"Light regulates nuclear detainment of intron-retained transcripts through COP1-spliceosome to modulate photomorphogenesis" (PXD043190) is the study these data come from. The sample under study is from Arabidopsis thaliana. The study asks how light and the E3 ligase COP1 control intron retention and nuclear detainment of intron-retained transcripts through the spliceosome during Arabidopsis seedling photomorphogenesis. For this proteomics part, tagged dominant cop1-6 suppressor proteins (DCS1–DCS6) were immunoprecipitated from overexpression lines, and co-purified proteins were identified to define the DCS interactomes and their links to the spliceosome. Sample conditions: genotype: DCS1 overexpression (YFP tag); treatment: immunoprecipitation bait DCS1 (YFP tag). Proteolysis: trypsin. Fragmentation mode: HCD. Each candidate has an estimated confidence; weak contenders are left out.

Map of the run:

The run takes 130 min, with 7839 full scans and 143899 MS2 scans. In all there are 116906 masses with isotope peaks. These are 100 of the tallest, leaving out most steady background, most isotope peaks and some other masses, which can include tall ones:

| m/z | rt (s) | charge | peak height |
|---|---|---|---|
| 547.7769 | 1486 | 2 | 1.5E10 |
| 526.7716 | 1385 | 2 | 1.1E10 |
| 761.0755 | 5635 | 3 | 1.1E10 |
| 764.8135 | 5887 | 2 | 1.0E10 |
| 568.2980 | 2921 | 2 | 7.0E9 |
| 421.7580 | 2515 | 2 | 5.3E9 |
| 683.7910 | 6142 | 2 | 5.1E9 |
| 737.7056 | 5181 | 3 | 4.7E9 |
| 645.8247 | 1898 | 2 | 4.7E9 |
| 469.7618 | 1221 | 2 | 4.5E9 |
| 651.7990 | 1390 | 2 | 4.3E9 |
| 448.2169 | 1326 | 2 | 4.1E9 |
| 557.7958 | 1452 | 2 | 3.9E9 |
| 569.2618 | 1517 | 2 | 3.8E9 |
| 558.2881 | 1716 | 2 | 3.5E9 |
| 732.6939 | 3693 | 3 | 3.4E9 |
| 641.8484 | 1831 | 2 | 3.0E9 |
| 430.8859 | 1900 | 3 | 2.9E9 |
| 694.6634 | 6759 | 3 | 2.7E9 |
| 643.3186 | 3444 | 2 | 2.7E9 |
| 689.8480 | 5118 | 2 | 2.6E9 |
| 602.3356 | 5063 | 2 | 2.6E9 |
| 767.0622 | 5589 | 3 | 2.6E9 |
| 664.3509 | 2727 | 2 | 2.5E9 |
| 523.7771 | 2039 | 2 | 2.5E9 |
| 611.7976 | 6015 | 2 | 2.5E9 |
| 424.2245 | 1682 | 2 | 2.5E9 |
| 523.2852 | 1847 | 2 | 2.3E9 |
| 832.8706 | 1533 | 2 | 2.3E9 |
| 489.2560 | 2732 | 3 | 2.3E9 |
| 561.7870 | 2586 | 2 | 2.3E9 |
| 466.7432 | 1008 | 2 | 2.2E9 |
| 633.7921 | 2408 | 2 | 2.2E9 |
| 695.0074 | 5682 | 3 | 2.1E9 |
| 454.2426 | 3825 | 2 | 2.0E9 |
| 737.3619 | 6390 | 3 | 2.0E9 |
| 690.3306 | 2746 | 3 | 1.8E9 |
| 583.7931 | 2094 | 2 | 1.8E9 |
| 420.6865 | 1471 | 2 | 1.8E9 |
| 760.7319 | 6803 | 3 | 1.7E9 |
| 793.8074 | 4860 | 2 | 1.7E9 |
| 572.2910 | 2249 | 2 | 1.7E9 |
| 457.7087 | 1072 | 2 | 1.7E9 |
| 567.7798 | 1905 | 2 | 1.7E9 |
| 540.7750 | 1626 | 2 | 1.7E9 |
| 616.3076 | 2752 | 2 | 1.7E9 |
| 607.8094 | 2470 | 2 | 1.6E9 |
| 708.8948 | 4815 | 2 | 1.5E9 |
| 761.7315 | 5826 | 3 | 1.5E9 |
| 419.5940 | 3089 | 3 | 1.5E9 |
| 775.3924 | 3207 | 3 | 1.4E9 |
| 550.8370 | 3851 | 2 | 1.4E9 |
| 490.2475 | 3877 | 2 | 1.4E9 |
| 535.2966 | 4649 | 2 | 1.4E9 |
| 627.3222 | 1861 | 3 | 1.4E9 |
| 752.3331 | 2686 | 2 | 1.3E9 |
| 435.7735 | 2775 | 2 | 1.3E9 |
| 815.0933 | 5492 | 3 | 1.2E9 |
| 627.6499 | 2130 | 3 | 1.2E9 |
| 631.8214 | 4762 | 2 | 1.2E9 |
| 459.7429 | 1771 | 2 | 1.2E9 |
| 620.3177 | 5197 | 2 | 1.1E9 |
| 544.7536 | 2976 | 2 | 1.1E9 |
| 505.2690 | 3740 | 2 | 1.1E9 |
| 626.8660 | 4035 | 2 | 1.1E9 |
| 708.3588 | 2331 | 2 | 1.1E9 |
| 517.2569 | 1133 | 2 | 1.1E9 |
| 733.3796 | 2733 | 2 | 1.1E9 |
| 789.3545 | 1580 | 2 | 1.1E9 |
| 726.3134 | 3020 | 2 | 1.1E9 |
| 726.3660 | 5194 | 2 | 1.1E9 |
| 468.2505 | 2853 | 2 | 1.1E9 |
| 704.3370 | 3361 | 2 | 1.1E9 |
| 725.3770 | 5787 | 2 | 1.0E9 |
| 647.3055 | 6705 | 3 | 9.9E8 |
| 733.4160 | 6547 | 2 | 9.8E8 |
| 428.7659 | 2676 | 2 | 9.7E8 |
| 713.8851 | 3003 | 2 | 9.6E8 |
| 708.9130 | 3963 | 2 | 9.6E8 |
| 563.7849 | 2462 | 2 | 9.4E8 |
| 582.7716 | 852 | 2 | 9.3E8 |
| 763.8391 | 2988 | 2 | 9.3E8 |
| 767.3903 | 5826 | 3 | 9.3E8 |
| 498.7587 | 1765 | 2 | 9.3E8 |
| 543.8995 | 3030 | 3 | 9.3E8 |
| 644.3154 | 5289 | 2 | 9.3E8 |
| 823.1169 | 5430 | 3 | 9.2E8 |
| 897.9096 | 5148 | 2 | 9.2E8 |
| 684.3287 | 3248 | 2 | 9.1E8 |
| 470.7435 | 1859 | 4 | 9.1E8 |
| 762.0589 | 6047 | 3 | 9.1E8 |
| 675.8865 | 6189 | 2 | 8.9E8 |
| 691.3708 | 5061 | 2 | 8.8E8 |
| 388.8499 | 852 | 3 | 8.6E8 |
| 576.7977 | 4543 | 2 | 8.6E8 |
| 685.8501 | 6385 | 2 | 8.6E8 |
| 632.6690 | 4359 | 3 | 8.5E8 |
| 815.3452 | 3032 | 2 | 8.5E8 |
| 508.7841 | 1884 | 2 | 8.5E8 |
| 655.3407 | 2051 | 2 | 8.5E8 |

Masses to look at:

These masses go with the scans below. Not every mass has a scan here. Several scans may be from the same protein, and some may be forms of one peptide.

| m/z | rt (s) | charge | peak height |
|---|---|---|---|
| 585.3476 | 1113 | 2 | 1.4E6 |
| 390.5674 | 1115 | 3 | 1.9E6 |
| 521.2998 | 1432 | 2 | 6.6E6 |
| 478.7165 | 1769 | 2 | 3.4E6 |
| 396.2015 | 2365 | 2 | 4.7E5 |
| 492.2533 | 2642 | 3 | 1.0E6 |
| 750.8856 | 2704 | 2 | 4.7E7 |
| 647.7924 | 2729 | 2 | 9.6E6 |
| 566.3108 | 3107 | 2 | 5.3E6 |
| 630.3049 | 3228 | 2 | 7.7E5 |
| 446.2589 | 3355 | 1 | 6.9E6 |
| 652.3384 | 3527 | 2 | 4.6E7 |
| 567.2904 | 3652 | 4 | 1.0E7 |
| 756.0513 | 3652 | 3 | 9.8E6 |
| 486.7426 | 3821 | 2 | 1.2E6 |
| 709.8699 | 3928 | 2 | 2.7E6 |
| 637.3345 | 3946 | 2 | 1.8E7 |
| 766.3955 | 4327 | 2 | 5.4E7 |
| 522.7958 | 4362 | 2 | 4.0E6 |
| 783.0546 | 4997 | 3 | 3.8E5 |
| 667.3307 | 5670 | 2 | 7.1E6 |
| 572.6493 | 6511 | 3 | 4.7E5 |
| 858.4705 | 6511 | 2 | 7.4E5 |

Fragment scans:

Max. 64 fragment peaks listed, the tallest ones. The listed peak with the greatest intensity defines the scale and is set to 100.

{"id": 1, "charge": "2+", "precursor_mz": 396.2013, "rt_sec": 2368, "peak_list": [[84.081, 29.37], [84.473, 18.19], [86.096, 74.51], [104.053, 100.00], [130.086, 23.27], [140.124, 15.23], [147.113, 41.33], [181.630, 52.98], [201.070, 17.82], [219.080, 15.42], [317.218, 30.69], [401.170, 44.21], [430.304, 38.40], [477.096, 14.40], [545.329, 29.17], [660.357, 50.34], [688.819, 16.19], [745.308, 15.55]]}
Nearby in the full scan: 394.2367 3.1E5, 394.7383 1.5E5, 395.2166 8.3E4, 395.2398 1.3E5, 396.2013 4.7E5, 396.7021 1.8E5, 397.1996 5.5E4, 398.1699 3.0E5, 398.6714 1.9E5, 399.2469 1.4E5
Peptide: MDDLGLK (98%)
Protein: Elongator complex protein 3 (HAG3, Q93ZR1)
Ions assigned:
84.081 → imm. K-NH3
86.096 → imm. L/I
104.053 → imm. M
130.086 → y1-NH3
147.113 → y1
219.080 → a2
317.218 → y3
401.170 → int(DDLG)
430.304 → y4
545.329 → y5
660.357 → y6

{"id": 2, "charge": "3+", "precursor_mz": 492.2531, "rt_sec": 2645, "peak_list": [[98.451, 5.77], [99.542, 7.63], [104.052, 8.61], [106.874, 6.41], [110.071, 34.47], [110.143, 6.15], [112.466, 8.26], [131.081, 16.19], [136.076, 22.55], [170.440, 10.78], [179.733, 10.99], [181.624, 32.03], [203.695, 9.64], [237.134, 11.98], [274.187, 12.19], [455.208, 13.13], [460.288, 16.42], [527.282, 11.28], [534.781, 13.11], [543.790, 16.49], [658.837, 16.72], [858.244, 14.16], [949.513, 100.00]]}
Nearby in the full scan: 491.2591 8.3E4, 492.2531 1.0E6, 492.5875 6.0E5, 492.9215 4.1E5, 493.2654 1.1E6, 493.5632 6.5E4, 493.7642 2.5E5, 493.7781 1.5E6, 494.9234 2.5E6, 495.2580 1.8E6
Peptide: ASMVHPATGYSVVR (90%)
Protein: Lycopene epsilon cyclase, chloroplastic (LUT2, Q38932)
Ions assigned:
104.052 → imm. M
110.071 → imm. H
131.081 → a2
136.076 → imm. Y
237.134 → int(VH)
274.187 → y2
455.208 → int(SMVH)
460.288 → y4
534.781 → y10-H2O++
543.790 → y10++
658.837 → y12++
949.513 → y9

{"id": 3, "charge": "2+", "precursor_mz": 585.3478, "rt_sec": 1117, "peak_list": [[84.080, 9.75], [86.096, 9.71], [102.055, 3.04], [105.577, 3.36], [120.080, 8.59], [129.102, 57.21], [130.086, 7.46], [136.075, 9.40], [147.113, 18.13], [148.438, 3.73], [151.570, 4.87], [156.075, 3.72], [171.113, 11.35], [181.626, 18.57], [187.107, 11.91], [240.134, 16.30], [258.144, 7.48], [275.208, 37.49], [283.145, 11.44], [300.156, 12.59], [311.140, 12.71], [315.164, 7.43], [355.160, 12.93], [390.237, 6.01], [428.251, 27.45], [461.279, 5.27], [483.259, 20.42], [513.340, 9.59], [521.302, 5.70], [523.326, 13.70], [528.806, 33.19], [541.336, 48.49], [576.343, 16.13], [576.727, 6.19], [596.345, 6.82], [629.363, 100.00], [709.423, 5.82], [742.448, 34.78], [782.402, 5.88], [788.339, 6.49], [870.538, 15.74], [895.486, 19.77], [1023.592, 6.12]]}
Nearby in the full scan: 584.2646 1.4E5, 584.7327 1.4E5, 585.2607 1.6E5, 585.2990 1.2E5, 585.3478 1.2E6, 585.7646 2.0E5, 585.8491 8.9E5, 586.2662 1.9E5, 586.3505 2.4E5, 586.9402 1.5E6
Peptide: IGEKLPAADKK (99%)
Protein: Heat shock 70 kDa protein 1 (HSP70-1, P22953) (or a close relative)
Ions assigned:
84.080 → imm. K-NH3
86.096 → imm. L/I
102.055 → imm. E
129.102 → y1-H2O
130.086 → y1-NH3
147.113 → y1
171.113 → b2
240.134 → int(PAA)
258.144 → y5-NH3++
275.208 → y2
300.156 → b3
315.164 → int(GEK)
355.160 → int(PAAD)
390.237 → y3
428.251 → b4
483.259 → int(PAADK)
513.340 → a5
523.326 → b5-H2O
528.806 → y10++
541.336 → b5
576.343 → p-H2O++
629.363 → y6
709.423 → b7
742.448 → y7
870.538 → y8
895.486 → b9
1023.592 → b10

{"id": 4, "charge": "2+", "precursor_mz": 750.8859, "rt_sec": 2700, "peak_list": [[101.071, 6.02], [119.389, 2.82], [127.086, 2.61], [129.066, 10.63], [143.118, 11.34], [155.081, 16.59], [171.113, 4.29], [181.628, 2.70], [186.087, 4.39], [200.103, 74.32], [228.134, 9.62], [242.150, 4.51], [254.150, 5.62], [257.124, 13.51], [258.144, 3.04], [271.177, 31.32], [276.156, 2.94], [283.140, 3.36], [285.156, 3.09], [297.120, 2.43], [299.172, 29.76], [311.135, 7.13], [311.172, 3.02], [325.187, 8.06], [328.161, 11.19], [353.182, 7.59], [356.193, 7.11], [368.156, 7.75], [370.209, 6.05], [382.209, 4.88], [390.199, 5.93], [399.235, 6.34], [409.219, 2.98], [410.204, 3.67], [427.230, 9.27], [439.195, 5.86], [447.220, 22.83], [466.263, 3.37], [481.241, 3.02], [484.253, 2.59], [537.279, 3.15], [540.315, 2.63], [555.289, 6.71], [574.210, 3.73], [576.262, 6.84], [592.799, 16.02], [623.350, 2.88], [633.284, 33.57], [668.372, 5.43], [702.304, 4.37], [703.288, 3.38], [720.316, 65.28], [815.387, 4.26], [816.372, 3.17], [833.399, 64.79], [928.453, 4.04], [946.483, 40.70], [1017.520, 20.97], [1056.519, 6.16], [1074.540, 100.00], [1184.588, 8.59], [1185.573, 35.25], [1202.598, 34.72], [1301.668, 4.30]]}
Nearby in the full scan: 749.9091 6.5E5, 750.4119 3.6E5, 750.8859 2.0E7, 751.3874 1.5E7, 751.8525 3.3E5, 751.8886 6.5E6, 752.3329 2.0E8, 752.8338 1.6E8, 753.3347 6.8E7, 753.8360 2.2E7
Peptide: GAAVQGAILSGEGNEK (99%)
Protein: Heat shock 70 kDa protein 1 (HSP70-1, P22953)
Ions assigned:
101.071 → a2
129.066 → b2
143.118 → int(AV-CO)
171.113 → int(AV)
186.087 → int(QG)
200.103 → b3
228.134 → int(VQ)
242.150 → int(AAV)
257.124 → int(QGA)
258.144 → y2-H2O
271.177 → a4
276.156 → y2
285.156 → int(VQG)
299.172 → b4
356.193 → int(AVQG)
370.209 → int(AAVQ)
390.199 → y3
399.235 → a5
409.219 → b5-H2O
410.204 → b5-NH3
427.230 → b5
447.220 → y4
484.253 → b6
537.279 → b7-H2O
555.289 → b7
576.262 → y5
592.799 → y12-H2O++
633.284 → y6
668.372 → b8
702.304 → y7-H2O
703.288 → y7-NH3
720.316 → y7
815.387 → y8-H2O
816.372 → y8-NH3
833.399 → y8
946.483 → y9
1017.520 → y10
1074.540 → y11
1184.588 → y12-H2O
1185.573 → y12-NH3
1202.598 → y12
1301.668 → y13

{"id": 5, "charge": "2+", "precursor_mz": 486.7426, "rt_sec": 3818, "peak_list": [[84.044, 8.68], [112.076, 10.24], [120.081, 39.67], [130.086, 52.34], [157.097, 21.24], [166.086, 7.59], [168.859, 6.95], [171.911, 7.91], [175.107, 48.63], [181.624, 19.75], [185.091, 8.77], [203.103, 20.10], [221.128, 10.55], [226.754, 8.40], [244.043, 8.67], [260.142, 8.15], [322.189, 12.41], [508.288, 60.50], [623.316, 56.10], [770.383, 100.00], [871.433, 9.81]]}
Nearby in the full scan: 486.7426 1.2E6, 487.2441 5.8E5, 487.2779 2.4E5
Peptide: TTFDSVFR (99%)
Protein: ABC transporter B family member 4 (ABCB4, O80725) (or a close relative)
Ions assigned:
120.081 → imm. F
175.107 → a2
185.091 → b2-H2O
203.103 → b2
322.189 → y2
508.288 → y4
623.316 → y5
770.383 → y6
871.433 → y7

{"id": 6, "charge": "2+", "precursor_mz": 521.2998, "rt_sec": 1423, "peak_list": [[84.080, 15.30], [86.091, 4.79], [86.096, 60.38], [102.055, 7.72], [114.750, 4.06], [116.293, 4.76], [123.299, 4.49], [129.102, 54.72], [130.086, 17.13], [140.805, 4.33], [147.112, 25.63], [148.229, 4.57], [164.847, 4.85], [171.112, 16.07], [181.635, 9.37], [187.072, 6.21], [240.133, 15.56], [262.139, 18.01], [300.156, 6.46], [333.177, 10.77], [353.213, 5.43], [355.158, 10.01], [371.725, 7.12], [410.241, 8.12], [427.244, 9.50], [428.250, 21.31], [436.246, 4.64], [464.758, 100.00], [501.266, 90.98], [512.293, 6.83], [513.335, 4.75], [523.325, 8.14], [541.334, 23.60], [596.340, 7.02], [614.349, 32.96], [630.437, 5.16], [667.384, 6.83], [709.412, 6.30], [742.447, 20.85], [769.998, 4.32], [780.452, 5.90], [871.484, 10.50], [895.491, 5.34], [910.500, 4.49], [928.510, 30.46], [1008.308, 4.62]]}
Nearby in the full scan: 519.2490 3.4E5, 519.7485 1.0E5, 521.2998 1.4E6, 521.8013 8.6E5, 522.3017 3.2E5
Relative to scan 3, this peptide measures about 128.10 Da lighter. Shared peaks include scan 3's b2, b3, b4, b5, b9 and y1. Moved by the same mass, divided by the ion's charge: that scan's y3 to 262.139 (y2 here), y6 to 501.266 (y5 here), y7 to 614.349 (y6 here), y8 to 742.447 (y7 here), y10++ to 464.758 (y9++ here).
Peptide: IGEKLPAADK (99%)
Protein: Heat shock 70 kDa protein 1 (HSP70-1, P22953) (or a close relative)
Ions assigned:
84.080 → imm. K-NH3
86.096 → imm. L/I
102.055 → imm. E
129.102 → y1-H2O
130.086 → y1-NH3
147.112 → y1
171.112 → b2
187.072 → int(GE)
240.133 → int(PAA)
262.139 → y2
300.156 → b3
333.177 → y3
355.158 → int(PAAD)
371.725 → y7++
410.241 → b4-H2O
427.244 → y8-H2O++
428.250 → b4
436.246 → y8++
464.758 → y9++
501.266 → y5
512.293 → p-H2O++
513.335 → a5
523.325 → b5-H2O
541.334 → b5
596.340 → y6-H2O
614.349 → y6
742.447 → y7
780.452 → b8
871.484 → y8
895.491 → b9
910.500 → y9-H2O
928.510 → y9

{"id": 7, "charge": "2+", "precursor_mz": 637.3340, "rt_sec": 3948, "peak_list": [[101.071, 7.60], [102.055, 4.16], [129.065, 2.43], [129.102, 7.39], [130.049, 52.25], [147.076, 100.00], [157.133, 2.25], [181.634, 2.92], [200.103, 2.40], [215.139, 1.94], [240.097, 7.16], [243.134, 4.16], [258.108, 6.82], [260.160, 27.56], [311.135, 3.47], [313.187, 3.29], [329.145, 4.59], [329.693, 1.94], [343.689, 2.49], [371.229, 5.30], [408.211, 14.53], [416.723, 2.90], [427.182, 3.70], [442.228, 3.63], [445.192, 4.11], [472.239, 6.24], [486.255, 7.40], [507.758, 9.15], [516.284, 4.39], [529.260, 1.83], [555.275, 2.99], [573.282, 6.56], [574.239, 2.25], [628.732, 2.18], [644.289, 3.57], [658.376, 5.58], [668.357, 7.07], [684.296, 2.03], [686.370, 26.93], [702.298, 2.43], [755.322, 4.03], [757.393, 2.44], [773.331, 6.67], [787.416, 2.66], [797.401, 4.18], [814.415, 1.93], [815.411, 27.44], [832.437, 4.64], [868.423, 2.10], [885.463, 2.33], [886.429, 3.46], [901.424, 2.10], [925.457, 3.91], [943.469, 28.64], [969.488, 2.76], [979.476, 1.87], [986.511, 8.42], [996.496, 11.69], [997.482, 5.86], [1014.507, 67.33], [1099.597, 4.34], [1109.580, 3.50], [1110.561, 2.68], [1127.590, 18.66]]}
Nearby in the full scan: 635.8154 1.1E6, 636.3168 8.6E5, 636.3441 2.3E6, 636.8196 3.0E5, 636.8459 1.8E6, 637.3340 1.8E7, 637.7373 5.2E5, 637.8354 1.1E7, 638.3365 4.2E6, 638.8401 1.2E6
Peptide: KIEDSIEQAIQ (99%)
Protein: Heat shock 70 kDa protein 1 (HSP70-1, P22953)
Ions assigned:
101.071 → imm. Q
102.055 → imm. E
129.065 → y1-H2O
130.049 → y1-NH3
147.076 → y1
200.103 → int(QA)
240.097 → int(EQ-H2O)
243.134 → y2-NH3
258.108 → int(EQ)
260.160 → y2
311.135 → int(EQA-H2O)
313.187 → y3-H2O
329.145 → int(EQA)
343.689 → b6++
371.229 → b3
408.211 → b7++
442.228 → y4-NH3
445.192 → int(IEDS)
472.239 → b8++
486.255 → b4
507.758 → b9++
555.275 → b5-H2O
573.282 → b5
658.376 → a6
668.357 → b6-H2O
686.370 → b6
787.416 → a7
797.401 → b7-H2O
815.411 → b7
925.457 → b8-H2O
943.469 → b8
986.511 → a9
996.496 → b9-H2O
997.482 → b9-NH3
1014.507 → b9
1099.597 → a10
1109.580 → b10-H2O
1110.561 → b10-NH3
1127.590 → b10

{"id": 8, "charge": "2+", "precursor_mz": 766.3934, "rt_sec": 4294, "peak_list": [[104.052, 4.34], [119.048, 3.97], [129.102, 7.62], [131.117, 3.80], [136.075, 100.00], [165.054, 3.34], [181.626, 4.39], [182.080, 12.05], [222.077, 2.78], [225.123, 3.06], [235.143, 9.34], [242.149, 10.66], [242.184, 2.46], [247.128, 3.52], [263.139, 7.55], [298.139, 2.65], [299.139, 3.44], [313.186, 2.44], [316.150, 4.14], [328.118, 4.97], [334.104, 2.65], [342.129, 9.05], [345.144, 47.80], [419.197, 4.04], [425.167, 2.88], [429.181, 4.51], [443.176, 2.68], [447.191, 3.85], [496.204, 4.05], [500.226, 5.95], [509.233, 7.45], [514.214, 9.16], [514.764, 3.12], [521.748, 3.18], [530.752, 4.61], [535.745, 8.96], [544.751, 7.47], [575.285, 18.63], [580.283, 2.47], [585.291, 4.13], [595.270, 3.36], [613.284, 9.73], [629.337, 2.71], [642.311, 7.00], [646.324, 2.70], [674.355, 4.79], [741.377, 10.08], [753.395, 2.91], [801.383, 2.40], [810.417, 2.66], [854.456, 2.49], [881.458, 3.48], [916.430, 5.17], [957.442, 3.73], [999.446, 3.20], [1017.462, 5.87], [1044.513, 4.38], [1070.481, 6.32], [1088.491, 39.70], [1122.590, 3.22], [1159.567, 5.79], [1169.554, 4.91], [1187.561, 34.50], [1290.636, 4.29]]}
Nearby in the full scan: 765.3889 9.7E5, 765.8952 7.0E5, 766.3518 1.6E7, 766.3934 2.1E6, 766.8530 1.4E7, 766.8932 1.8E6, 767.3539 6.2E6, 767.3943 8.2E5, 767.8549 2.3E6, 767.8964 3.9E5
Peptide: unknown

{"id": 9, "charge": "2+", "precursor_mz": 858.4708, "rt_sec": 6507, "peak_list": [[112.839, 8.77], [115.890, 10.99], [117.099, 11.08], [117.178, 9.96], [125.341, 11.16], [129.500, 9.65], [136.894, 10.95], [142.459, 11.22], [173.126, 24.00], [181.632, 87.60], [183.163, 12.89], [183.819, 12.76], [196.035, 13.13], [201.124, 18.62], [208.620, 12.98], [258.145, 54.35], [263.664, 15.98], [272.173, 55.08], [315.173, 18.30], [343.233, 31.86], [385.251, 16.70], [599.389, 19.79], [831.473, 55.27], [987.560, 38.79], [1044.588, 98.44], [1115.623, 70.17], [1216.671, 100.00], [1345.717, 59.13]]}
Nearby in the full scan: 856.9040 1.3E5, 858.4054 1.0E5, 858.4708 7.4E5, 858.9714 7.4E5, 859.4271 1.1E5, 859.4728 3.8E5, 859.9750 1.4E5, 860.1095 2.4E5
Peptide: SLGLETAGGVMTTLIPR (99%)
Protein: Heat shock 70 kDa protein 1 (HSP70-1, P22953)
Ions assigned:
173.126 → a2
201.124 → b2
258.145 → b3
272.173 → y2
385.251 → y3
599.389 → y5
831.473 → y7
987.560 → y9
1044.588 → y10
1115.623 → y11
1216.671 → y12
1345.717 → y13

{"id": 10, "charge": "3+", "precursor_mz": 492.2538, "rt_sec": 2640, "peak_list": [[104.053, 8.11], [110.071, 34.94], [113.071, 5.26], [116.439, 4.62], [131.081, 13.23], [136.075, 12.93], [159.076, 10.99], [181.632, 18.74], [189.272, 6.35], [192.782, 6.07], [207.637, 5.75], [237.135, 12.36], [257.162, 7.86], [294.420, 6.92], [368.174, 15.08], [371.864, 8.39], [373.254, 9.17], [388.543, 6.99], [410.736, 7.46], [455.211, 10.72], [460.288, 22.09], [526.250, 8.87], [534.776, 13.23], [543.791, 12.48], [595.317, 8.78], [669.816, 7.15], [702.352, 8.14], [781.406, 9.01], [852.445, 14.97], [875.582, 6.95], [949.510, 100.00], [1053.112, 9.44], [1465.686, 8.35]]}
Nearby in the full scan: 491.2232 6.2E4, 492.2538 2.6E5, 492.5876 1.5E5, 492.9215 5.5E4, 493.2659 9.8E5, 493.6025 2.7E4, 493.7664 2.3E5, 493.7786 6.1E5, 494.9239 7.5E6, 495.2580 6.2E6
Same precursor as scan 2 and at about the same time. The peaks in common include that scan's y4, y9 and y10++.
Peptide: ASMVHPATGYSVVR (99%)
Protein: Lycopene epsilon cyclase, chloroplastic (LUT2, Q38932)
Ions assigned:
104.053 → imm. M
110.071 → imm. H
131.081 → a2
136.075 → imm. Y
159.076 → b2
237.135 → int(VH)
257.162 → y2-NH3
368.174 → int(MVH)
373.254 → y3
460.288 → y4
526.250 → b5
534.776 → y10-H2O++
543.791 → y10++
702.352 → y13++
781.406 → y7
852.445 → y8
949.510 → y9

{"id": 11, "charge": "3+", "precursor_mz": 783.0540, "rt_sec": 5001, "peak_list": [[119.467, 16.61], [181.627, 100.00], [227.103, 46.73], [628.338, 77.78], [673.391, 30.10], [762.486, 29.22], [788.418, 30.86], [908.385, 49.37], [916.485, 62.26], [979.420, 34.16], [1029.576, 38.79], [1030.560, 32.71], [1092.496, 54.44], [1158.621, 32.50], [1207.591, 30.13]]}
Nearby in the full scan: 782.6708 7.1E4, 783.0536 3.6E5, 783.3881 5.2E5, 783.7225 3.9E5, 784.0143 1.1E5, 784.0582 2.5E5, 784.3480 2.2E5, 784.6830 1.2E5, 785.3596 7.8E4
Peptide: ALPGHSDEDGLPELQDNTVLAR (90%)
Protein: Exocyst complex component EXO84C (EXO84C, Q9SY60)
Ions assigned:
227.103 → int(PE)
628.338 → y11++
673.391 → y6
788.418 → y7
916.485 → y8
979.420 → b10
1029.576 → y9
1092.496 → b11
1158.621 → y10

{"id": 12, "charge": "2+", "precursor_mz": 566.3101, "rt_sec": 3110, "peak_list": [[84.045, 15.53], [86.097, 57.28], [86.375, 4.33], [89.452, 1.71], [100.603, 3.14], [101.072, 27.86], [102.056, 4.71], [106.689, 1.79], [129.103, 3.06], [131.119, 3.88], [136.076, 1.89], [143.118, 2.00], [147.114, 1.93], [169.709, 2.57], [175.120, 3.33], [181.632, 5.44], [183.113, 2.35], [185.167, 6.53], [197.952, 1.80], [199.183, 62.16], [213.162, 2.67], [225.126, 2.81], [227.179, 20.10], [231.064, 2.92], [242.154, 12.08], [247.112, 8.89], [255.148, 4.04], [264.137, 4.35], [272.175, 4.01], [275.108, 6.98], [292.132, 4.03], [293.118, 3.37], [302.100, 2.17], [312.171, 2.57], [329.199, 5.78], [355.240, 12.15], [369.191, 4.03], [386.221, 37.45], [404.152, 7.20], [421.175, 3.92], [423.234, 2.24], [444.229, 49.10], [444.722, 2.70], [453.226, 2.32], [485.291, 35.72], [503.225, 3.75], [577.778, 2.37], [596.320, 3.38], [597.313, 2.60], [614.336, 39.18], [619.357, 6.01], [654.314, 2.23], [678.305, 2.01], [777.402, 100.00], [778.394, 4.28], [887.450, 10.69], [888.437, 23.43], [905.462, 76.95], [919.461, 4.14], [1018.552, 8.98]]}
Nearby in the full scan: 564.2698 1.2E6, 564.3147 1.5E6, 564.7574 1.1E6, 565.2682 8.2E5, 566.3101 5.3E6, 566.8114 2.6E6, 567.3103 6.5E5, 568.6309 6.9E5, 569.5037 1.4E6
Peptide: LLQYEVGGPR (99%)
Protein: Lycopene epsilon cyclase, chloroplastic (LUT2, Q38932)
Ions assigned:
84.045 → imm. E-H2O
86.097 → imm. L/I
101.072 → imm. Q
102.056 → imm. E
136.076 → imm. Y
175.120 → y1
199.183 → a2
227.179 → b2
242.154 → int(LQ)
255.148 → y2-NH3
264.137 → int(QY-CO)
272.175 → y2
275.108 → int(YE-H2O)
292.132 → int(QY)
293.118 → int(YE)
312.171 → y3-NH3
329.199 → y3
355.240 → b3
369.191 → y4-NH3
386.221 → y4
444.229 → y8-H2O++
444.722 → y8-NH3++
485.291 → y5
596.320 → y6-H2O
597.313 → y6-NH3
614.336 → y6
777.402 → y7
887.450 → y8-H2O
888.437 → y8-NH3
905.462 → y8
1018.552 → y9

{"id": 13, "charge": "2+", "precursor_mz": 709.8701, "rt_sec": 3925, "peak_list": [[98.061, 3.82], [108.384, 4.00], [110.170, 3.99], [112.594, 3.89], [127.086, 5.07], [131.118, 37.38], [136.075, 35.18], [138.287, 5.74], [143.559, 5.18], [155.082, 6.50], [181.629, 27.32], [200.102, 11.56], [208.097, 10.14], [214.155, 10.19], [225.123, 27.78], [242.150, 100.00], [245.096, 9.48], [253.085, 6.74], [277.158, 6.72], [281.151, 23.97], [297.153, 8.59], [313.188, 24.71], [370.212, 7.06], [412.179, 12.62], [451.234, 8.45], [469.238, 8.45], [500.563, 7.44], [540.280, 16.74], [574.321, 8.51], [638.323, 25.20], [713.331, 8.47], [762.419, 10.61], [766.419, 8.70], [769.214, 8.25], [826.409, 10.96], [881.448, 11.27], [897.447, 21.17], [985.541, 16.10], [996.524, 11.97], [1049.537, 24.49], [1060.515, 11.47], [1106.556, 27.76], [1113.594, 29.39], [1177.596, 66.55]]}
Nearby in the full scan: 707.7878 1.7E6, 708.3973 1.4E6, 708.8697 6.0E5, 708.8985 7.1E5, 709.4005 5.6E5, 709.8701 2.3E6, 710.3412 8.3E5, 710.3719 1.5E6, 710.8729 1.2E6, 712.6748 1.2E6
Peptide: IQAGPADKPM(+15.99)IYV (98%)
Protein: Heat shock 70 kDa protein 1 (HSP70-1, P22953)
Ions assigned:
127.086 → int(GP-CO)
136.075 → imm. Y
155.082 → int(GP)
200.102 → int(QA)
214.155 → a2
225.123 → b2-NH3
242.150 → b2
245.096 → int(PM(+15.99))
277.158 → int(IY)
281.151 → y2
313.188 → b3
370.212 → b4
574.321 → y5-CH4SO
638.323 → y5
766.419 → y6
881.448 → y7
985.541 → y9-CH4SO
1049.537 → y9
1106.556 → y10
1113.594 → y11-CH4SO
1177.596 → y11

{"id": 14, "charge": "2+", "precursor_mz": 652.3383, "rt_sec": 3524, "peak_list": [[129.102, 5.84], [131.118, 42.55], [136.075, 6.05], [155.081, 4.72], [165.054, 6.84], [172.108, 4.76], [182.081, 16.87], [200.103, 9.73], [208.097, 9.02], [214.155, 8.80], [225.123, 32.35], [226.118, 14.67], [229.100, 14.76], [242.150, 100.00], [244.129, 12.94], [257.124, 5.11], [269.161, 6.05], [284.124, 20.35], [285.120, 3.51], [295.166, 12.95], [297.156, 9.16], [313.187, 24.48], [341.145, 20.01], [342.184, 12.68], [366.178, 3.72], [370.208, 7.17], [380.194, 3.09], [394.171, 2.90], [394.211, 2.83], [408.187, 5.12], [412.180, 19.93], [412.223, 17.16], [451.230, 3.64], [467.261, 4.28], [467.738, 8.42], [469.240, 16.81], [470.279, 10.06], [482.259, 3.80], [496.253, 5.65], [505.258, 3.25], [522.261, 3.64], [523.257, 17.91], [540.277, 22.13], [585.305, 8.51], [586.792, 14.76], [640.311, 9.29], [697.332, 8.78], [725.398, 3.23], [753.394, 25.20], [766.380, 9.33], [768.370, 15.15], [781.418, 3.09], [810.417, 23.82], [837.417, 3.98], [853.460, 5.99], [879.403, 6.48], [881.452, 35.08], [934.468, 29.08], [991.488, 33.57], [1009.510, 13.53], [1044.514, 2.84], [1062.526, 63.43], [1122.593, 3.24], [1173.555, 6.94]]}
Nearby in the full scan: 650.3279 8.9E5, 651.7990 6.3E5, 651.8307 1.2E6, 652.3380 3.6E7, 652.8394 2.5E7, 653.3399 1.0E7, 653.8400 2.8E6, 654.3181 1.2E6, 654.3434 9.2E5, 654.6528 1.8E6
Against scan 13, the neutral mass is about 115.06 Da lighter. Recurring here: scan 13's b2, b3 and b4. Moved by the same mass: that scan's y5 to 523.257 (y4 here), y7 to 766.380 (y6 here), y9 to 934.468 (y8 here), y10 to 991.488 (y9 here), y11 to 1062.526 (y10 here).
Peptide: IQAGPADKPMIY (99%)
Protein: Heat shock 70 kDa protein 1 (HSP70-1, P22953)
Ions assigned:
136.075 → imm. Y
155.081 → int(GP)
172.108 → int(QA-CO)
182.081 → y1
200.103 → int(QA)
214.155 → a2
225.123 → b2-NH3
226.118 → int(AGP)
229.100 → int(PM)
242.150 → b2
244.129 → int(DK)
257.124 → int(QAG)
284.124 → int(PAD)
295.166 → y2
297.156 → int(AGPA)
313.187 → b3
341.145 → int(GPAD)
342.184 → int(PMI)
370.208 → b4
467.261 → b5
467.738 → y8++
470.279 → int(KPMI)
496.253 → y9++
505.258 → b10++
523.257 → y4
586.792 → y11-H2O++
640.311 → int(PADKPM)
766.380 → y6
781.418 → b8
837.417 → y7
934.468 → y8
991.488 → y9
1009.510 → b10
1044.514 → y10-H2O
1062.526 → y10
1122.593 → b11
1173.555 → y11-NH3

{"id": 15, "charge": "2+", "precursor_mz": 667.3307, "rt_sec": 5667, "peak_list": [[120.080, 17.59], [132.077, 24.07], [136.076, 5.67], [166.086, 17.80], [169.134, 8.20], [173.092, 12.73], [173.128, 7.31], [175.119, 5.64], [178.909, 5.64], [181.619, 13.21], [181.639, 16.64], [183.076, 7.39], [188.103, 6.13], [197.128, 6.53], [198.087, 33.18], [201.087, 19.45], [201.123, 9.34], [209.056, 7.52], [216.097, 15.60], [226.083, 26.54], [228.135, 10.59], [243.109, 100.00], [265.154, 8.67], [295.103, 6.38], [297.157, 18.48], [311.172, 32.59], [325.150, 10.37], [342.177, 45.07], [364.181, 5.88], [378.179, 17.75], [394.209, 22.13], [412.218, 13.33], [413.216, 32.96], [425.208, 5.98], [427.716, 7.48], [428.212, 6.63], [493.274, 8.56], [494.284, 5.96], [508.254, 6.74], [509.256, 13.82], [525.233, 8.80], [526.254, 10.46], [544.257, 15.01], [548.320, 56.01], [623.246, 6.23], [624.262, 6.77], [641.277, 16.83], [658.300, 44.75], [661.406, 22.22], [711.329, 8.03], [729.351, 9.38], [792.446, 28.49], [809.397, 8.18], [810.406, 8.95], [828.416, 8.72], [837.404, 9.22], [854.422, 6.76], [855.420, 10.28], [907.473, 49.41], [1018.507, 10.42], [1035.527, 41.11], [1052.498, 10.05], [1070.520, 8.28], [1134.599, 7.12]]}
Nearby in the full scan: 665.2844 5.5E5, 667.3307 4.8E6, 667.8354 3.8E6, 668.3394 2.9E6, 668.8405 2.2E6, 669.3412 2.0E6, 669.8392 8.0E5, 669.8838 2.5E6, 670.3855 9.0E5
Peptide: NQVAMNPVNTVF (99%)
Protein: Heat shock 70 kDa protein 1 (HSP70-1, P22953) (or a close relative)
Ions assigned:
120.080 → imm. F
166.086 → y1
226.083 → b2-NH3
243.109 → b2
265.154 → y2
311.172 → int(NPV)
325.150 → b3-NH3
342.177 → b3
412.218 → int(PVNT)
413.216 → b4
544.257 → b5
641.277 → b6-NH3
658.300 → b6
837.404 → b8-NH3
854.422 → b8
1052.498 → b10-NH3

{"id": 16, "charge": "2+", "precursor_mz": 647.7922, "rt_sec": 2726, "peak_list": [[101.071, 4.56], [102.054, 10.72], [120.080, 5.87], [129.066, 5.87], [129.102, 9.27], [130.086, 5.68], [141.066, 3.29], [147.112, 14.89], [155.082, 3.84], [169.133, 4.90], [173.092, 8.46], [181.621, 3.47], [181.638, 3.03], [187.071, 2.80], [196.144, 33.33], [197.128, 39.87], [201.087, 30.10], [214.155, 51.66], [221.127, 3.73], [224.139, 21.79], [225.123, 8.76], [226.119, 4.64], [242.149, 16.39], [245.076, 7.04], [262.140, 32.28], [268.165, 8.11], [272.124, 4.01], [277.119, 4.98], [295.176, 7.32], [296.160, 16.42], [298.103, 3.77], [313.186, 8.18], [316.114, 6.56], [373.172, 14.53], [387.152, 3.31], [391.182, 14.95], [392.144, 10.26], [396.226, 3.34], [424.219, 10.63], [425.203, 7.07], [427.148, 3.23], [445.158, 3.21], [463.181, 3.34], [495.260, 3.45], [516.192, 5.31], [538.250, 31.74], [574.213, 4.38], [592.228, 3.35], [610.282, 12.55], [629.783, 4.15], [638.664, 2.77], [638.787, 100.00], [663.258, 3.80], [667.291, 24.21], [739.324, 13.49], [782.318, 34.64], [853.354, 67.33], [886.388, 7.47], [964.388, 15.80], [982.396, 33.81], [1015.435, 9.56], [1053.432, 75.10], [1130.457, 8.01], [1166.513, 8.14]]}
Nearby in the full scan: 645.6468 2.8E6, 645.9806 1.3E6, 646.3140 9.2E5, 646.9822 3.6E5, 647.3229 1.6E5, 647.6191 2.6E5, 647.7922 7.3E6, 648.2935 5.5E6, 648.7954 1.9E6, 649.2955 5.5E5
Peptide: QLAEADEFEDK (99%)
Protein: Heat shock 70 kDa protein 1 (HSP70-1, P22953) (or a close relative)
Ions assigned:
101.071 → a1
102.054 → imm. E
120.080 → imm. F
129.102 → y1-H2O
130.086 → y1-NH3
147.112 → y1
173.092 → int(AE-CO)
187.071 → int(AD)
201.087 → int(AE)
214.155 → a2
224.139 → b2-H2O
225.123 → b2-NH3
242.149 → b2
245.076 → int(DE)
262.140 → y2
272.124 → int(AEA)
277.119 → int(EF)
295.176 → b3-H2O
296.160 → b3-NH3
298.103 → int(EAD-H2O)
313.186 → b3
316.114 → int(EAD)
373.172 → y3-H2O
387.152 → int(AEAD)
391.182 → y3
392.144 → int(DEF)
424.219 → b4-H2O
425.203 → b4-NH3
445.158 → int(EADE)
463.181 → int(ADEF)
495.260 → b5-H2O
538.250 → y4
610.282 → b6-H2O
638.787 → p-H2O++
667.291 → y5
739.324 → b7-H2O
782.318 → y6
853.354 → y7
886.388 → b8-H2O
964.388 → y8-H2O
982.396 → y8
1015.435 → b9-H2O
1053.432 → y9
1130.457 → b10-H2O
1166.513 → y10

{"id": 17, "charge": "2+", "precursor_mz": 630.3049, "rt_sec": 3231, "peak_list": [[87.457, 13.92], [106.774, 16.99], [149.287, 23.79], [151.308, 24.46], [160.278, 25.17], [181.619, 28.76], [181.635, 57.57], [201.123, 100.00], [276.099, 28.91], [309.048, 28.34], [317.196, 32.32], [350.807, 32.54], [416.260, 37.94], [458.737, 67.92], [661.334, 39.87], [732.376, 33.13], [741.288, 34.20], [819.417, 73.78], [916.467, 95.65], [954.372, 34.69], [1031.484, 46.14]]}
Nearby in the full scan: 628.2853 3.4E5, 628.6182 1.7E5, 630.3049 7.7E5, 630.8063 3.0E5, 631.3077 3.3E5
Peptide: DIDPSANMVAAR (99%)
Protein: Probable nicotianamine synthase 4 (NAS4, Q9C7X5)
Ions assigned:
201.123 → a2
317.196 → y3
416.260 → y4
458.737 → y9++
661.334 → y6
732.376 → y7
819.417 → y8
916.467 → y9
1031.484 → y10

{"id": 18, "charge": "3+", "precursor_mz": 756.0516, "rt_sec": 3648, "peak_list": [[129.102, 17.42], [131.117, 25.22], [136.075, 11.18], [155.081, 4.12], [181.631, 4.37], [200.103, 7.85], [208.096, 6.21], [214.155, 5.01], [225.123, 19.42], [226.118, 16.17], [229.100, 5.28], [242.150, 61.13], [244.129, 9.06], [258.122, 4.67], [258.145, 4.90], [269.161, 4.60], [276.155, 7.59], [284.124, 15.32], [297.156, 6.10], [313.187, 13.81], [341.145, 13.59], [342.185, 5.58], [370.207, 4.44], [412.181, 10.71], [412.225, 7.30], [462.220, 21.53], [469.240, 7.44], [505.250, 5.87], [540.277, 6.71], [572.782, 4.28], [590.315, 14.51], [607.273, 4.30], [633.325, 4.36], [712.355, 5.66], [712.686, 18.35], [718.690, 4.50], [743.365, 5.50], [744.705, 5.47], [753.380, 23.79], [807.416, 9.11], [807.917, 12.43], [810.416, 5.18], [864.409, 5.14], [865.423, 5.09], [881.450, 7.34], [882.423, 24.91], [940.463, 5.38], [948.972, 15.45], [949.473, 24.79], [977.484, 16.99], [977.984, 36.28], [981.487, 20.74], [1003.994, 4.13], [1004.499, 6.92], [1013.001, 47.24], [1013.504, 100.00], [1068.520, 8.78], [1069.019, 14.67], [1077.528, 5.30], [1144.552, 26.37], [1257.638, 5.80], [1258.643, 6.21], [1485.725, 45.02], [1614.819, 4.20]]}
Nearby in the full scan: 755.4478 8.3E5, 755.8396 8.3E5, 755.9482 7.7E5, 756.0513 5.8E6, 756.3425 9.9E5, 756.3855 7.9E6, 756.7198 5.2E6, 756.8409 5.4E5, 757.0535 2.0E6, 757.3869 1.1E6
Compared with scan 14, the neutral mass is about 962.47 Da heavier. Shared peaks include that scan's b2, b3 and b4. Moved by the same mass, divided by the ion's charge: scan 14's y1 to 1144.552 (y9 here), y2 to 1257.638 (y10 here), y4 to 1485.725 (y12 here), y8++ to 948.972 (y16++ here), y9++ to 977.484 (y17++ here).
Peptide: IQAGPADKPMIYVEYKGEEK (99%)
Protein: Heat shock 70 kDa protein 1 (HSP70-1, P22953)
Ions assigned:
129.102 → y1-H2O
136.075 → imm. Y
155.081 → int(GP)
200.103 → int(QA)
214.155 → a2
225.123 → b2-NH3
226.118 → int(AGP)
229.100 → int(PM)
242.150 → b2
244.129 → int(DK)
258.145 → y2-H2O
276.155 → y2
284.124 → int(PAD)
297.156 → int(AGPA)
313.187 → b3
341.145 → int(GPAD)
342.185 → int(PMI)
370.207 → b4
462.220 → y4
505.250 → int(PMIY)
572.782 → y9++
590.315 → y5
743.365 → y12++
753.380 → y6
807.416 → y13++
807.917 → y13++ isotope
864.409 → y7-H2O
882.423 → y7
940.463 → y16-NH3++
948.972 → y16++
949.473 → y16++ isotope
977.484 → y17++
977.984 → y17++ isotope
981.487 → y8
1003.994 → y18-H2O++
1004.499 → y18-NH3++
1013.001 → y18++
1013.504 → y18++ isotope
1068.520 → y19-NH3++
1069.019 → y19-NH3++ isotope
1144.552 → y9
1257.638 → y10
1258.643 → y10 isotope
1485.725 → y12

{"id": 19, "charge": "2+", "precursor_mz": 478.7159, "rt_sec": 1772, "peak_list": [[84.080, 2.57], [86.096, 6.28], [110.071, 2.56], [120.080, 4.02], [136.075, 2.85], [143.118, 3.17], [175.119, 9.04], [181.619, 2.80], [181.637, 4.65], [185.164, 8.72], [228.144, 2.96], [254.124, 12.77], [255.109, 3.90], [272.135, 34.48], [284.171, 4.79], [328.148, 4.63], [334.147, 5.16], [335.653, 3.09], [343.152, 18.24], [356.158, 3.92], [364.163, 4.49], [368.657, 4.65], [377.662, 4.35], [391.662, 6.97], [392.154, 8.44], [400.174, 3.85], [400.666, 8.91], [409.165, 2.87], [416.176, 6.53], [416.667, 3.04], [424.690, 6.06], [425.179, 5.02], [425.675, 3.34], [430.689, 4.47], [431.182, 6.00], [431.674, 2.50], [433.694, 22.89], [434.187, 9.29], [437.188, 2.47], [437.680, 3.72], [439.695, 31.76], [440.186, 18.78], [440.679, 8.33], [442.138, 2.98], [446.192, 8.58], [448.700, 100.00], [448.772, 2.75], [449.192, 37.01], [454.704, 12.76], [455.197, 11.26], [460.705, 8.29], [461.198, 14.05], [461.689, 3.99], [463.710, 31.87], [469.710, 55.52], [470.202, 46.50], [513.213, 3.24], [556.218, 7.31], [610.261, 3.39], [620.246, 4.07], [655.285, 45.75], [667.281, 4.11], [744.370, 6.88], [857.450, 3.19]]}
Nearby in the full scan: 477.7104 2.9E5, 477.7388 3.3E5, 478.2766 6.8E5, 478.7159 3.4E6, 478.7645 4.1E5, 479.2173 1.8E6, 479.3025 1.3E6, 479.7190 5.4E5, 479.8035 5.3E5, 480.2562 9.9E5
Peptide: no reliable match

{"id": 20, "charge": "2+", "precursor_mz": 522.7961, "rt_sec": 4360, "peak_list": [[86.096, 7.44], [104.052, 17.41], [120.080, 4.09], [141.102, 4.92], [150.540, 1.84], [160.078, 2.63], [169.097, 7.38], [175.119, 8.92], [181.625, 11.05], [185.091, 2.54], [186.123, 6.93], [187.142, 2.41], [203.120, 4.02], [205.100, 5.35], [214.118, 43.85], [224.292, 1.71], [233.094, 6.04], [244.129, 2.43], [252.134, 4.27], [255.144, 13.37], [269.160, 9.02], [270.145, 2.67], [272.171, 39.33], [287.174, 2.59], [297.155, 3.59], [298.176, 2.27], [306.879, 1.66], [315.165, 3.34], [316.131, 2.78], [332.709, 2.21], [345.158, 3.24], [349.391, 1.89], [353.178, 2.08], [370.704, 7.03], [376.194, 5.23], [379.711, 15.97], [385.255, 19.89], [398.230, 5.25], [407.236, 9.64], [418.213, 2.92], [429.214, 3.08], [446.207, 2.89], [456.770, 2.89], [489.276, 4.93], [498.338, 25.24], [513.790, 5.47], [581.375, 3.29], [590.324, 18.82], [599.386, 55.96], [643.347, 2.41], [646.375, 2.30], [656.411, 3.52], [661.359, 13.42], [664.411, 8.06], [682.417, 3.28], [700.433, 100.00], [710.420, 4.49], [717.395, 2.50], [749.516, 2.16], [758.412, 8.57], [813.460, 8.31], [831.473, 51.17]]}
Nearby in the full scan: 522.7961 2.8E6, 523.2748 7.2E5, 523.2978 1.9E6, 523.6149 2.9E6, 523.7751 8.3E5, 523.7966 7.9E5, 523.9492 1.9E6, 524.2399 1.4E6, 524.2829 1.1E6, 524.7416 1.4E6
Compared with scan 9, the neutral mass is about 671.35 Da lighter. Shared peaks include that scan's y2, y3, y5 and y7.
Peptide: GGVMTTLIPR (99%)
Protein: Heat shock 70 kDa protein 1 (HSP70-1, P22953)
Ions assigned:
86.096 → imm. L/I
104.052 → imm. M
175.119 → y1
186.123 → a3
205.100 → int(MT-CO)
214.118 → b3
233.094 → int(MT)
255.144 → y2-NH3
272.171 → y2
345.158 → b4
385.255 → y3
407.236 → y7-H2O++
418.213 → a5
446.207 → b5
456.770 → y8-H2O++
498.338 → y4
513.790 → p-H2O++
581.375 → y5-H2O
599.386 → y5
682.417 → y6-H2O
700.433 → y6
813.460 → y7-H2O
831.473 → y7

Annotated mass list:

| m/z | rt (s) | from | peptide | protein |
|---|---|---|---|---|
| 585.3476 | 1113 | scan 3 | IGEKLPAADKK | HSP70-1 (or a close relative) |
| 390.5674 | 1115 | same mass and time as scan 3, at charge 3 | IGEKLPAADKK | HSP70-1 (or a close relative) |
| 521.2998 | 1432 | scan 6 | IGEKLPAADK | HSP70-1 (or a close relative) |
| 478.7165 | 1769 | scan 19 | unassigned | - |
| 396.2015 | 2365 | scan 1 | MDDLGLK | HAG3 |
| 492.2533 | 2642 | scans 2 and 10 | ASMVHPATGYSVVR | LUT2 |
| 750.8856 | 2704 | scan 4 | GAAVQGAILSGEGNEK | HSP70-1 |
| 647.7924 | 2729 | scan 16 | QLAEADEFEDK | HSP70-1 (or a close relative) |
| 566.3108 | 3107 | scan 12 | LLQYEVGGPR | LUT2 |
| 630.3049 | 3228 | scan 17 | DIDPSANMVAAR | NAS4 |
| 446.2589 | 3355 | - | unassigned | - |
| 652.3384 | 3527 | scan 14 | IQAGPADKPMIY | HSP70-1 |
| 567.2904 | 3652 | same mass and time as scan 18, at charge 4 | IQAGPADKPMIYVEYKGEEK | HSP70-1 |
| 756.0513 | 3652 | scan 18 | IQAGPADKPMIYVEYKGEEK | HSP70-1 |
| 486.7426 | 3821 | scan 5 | TTFDSVFR | ABCB4 (or a close relative) |
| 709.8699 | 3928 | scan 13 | IQAGPADKPM(+15.99)IYV | HSP70-1 |
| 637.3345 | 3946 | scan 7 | KIEDSIEQAIQ | HSP70-1 |
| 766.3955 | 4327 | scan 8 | unassigned | - |
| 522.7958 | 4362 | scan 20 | GGVMTTLIPR | HSP70-1 |
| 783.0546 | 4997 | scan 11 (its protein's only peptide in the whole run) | ALPGHSDEDGLPELQDNTVLAR | EXO84C (rests on one peptide) |
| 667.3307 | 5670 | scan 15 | NQVAMNPVNTVF | HSP70-1 (or a close relative) |
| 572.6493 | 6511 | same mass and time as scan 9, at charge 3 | SLGLETAGGVMTTLIPR | HSP70-1 |
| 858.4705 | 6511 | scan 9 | SLGLETAGGVMTTLIPR | HSP70-1 |

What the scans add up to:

- Scans 2, 10 and 12: 2 peptides of Lycopene epsilon cyclase, chloroplastic (LUT2, Q38932). These scans cover residues 251-260 and 381-394 of its 524 residues.
- Scans 3, 4, 6, 7, 9, 13, 14, 15, 16, 18 and 20: 11 peptides of Heat shock 70 kDa protein 1 (HSP70-1, P22953). These scans cover residues 60-71, 97-116, 378-393, 406-422, 564-585 and 591-601 of its 651 residues. 4 of the peptides could also come from a close relative.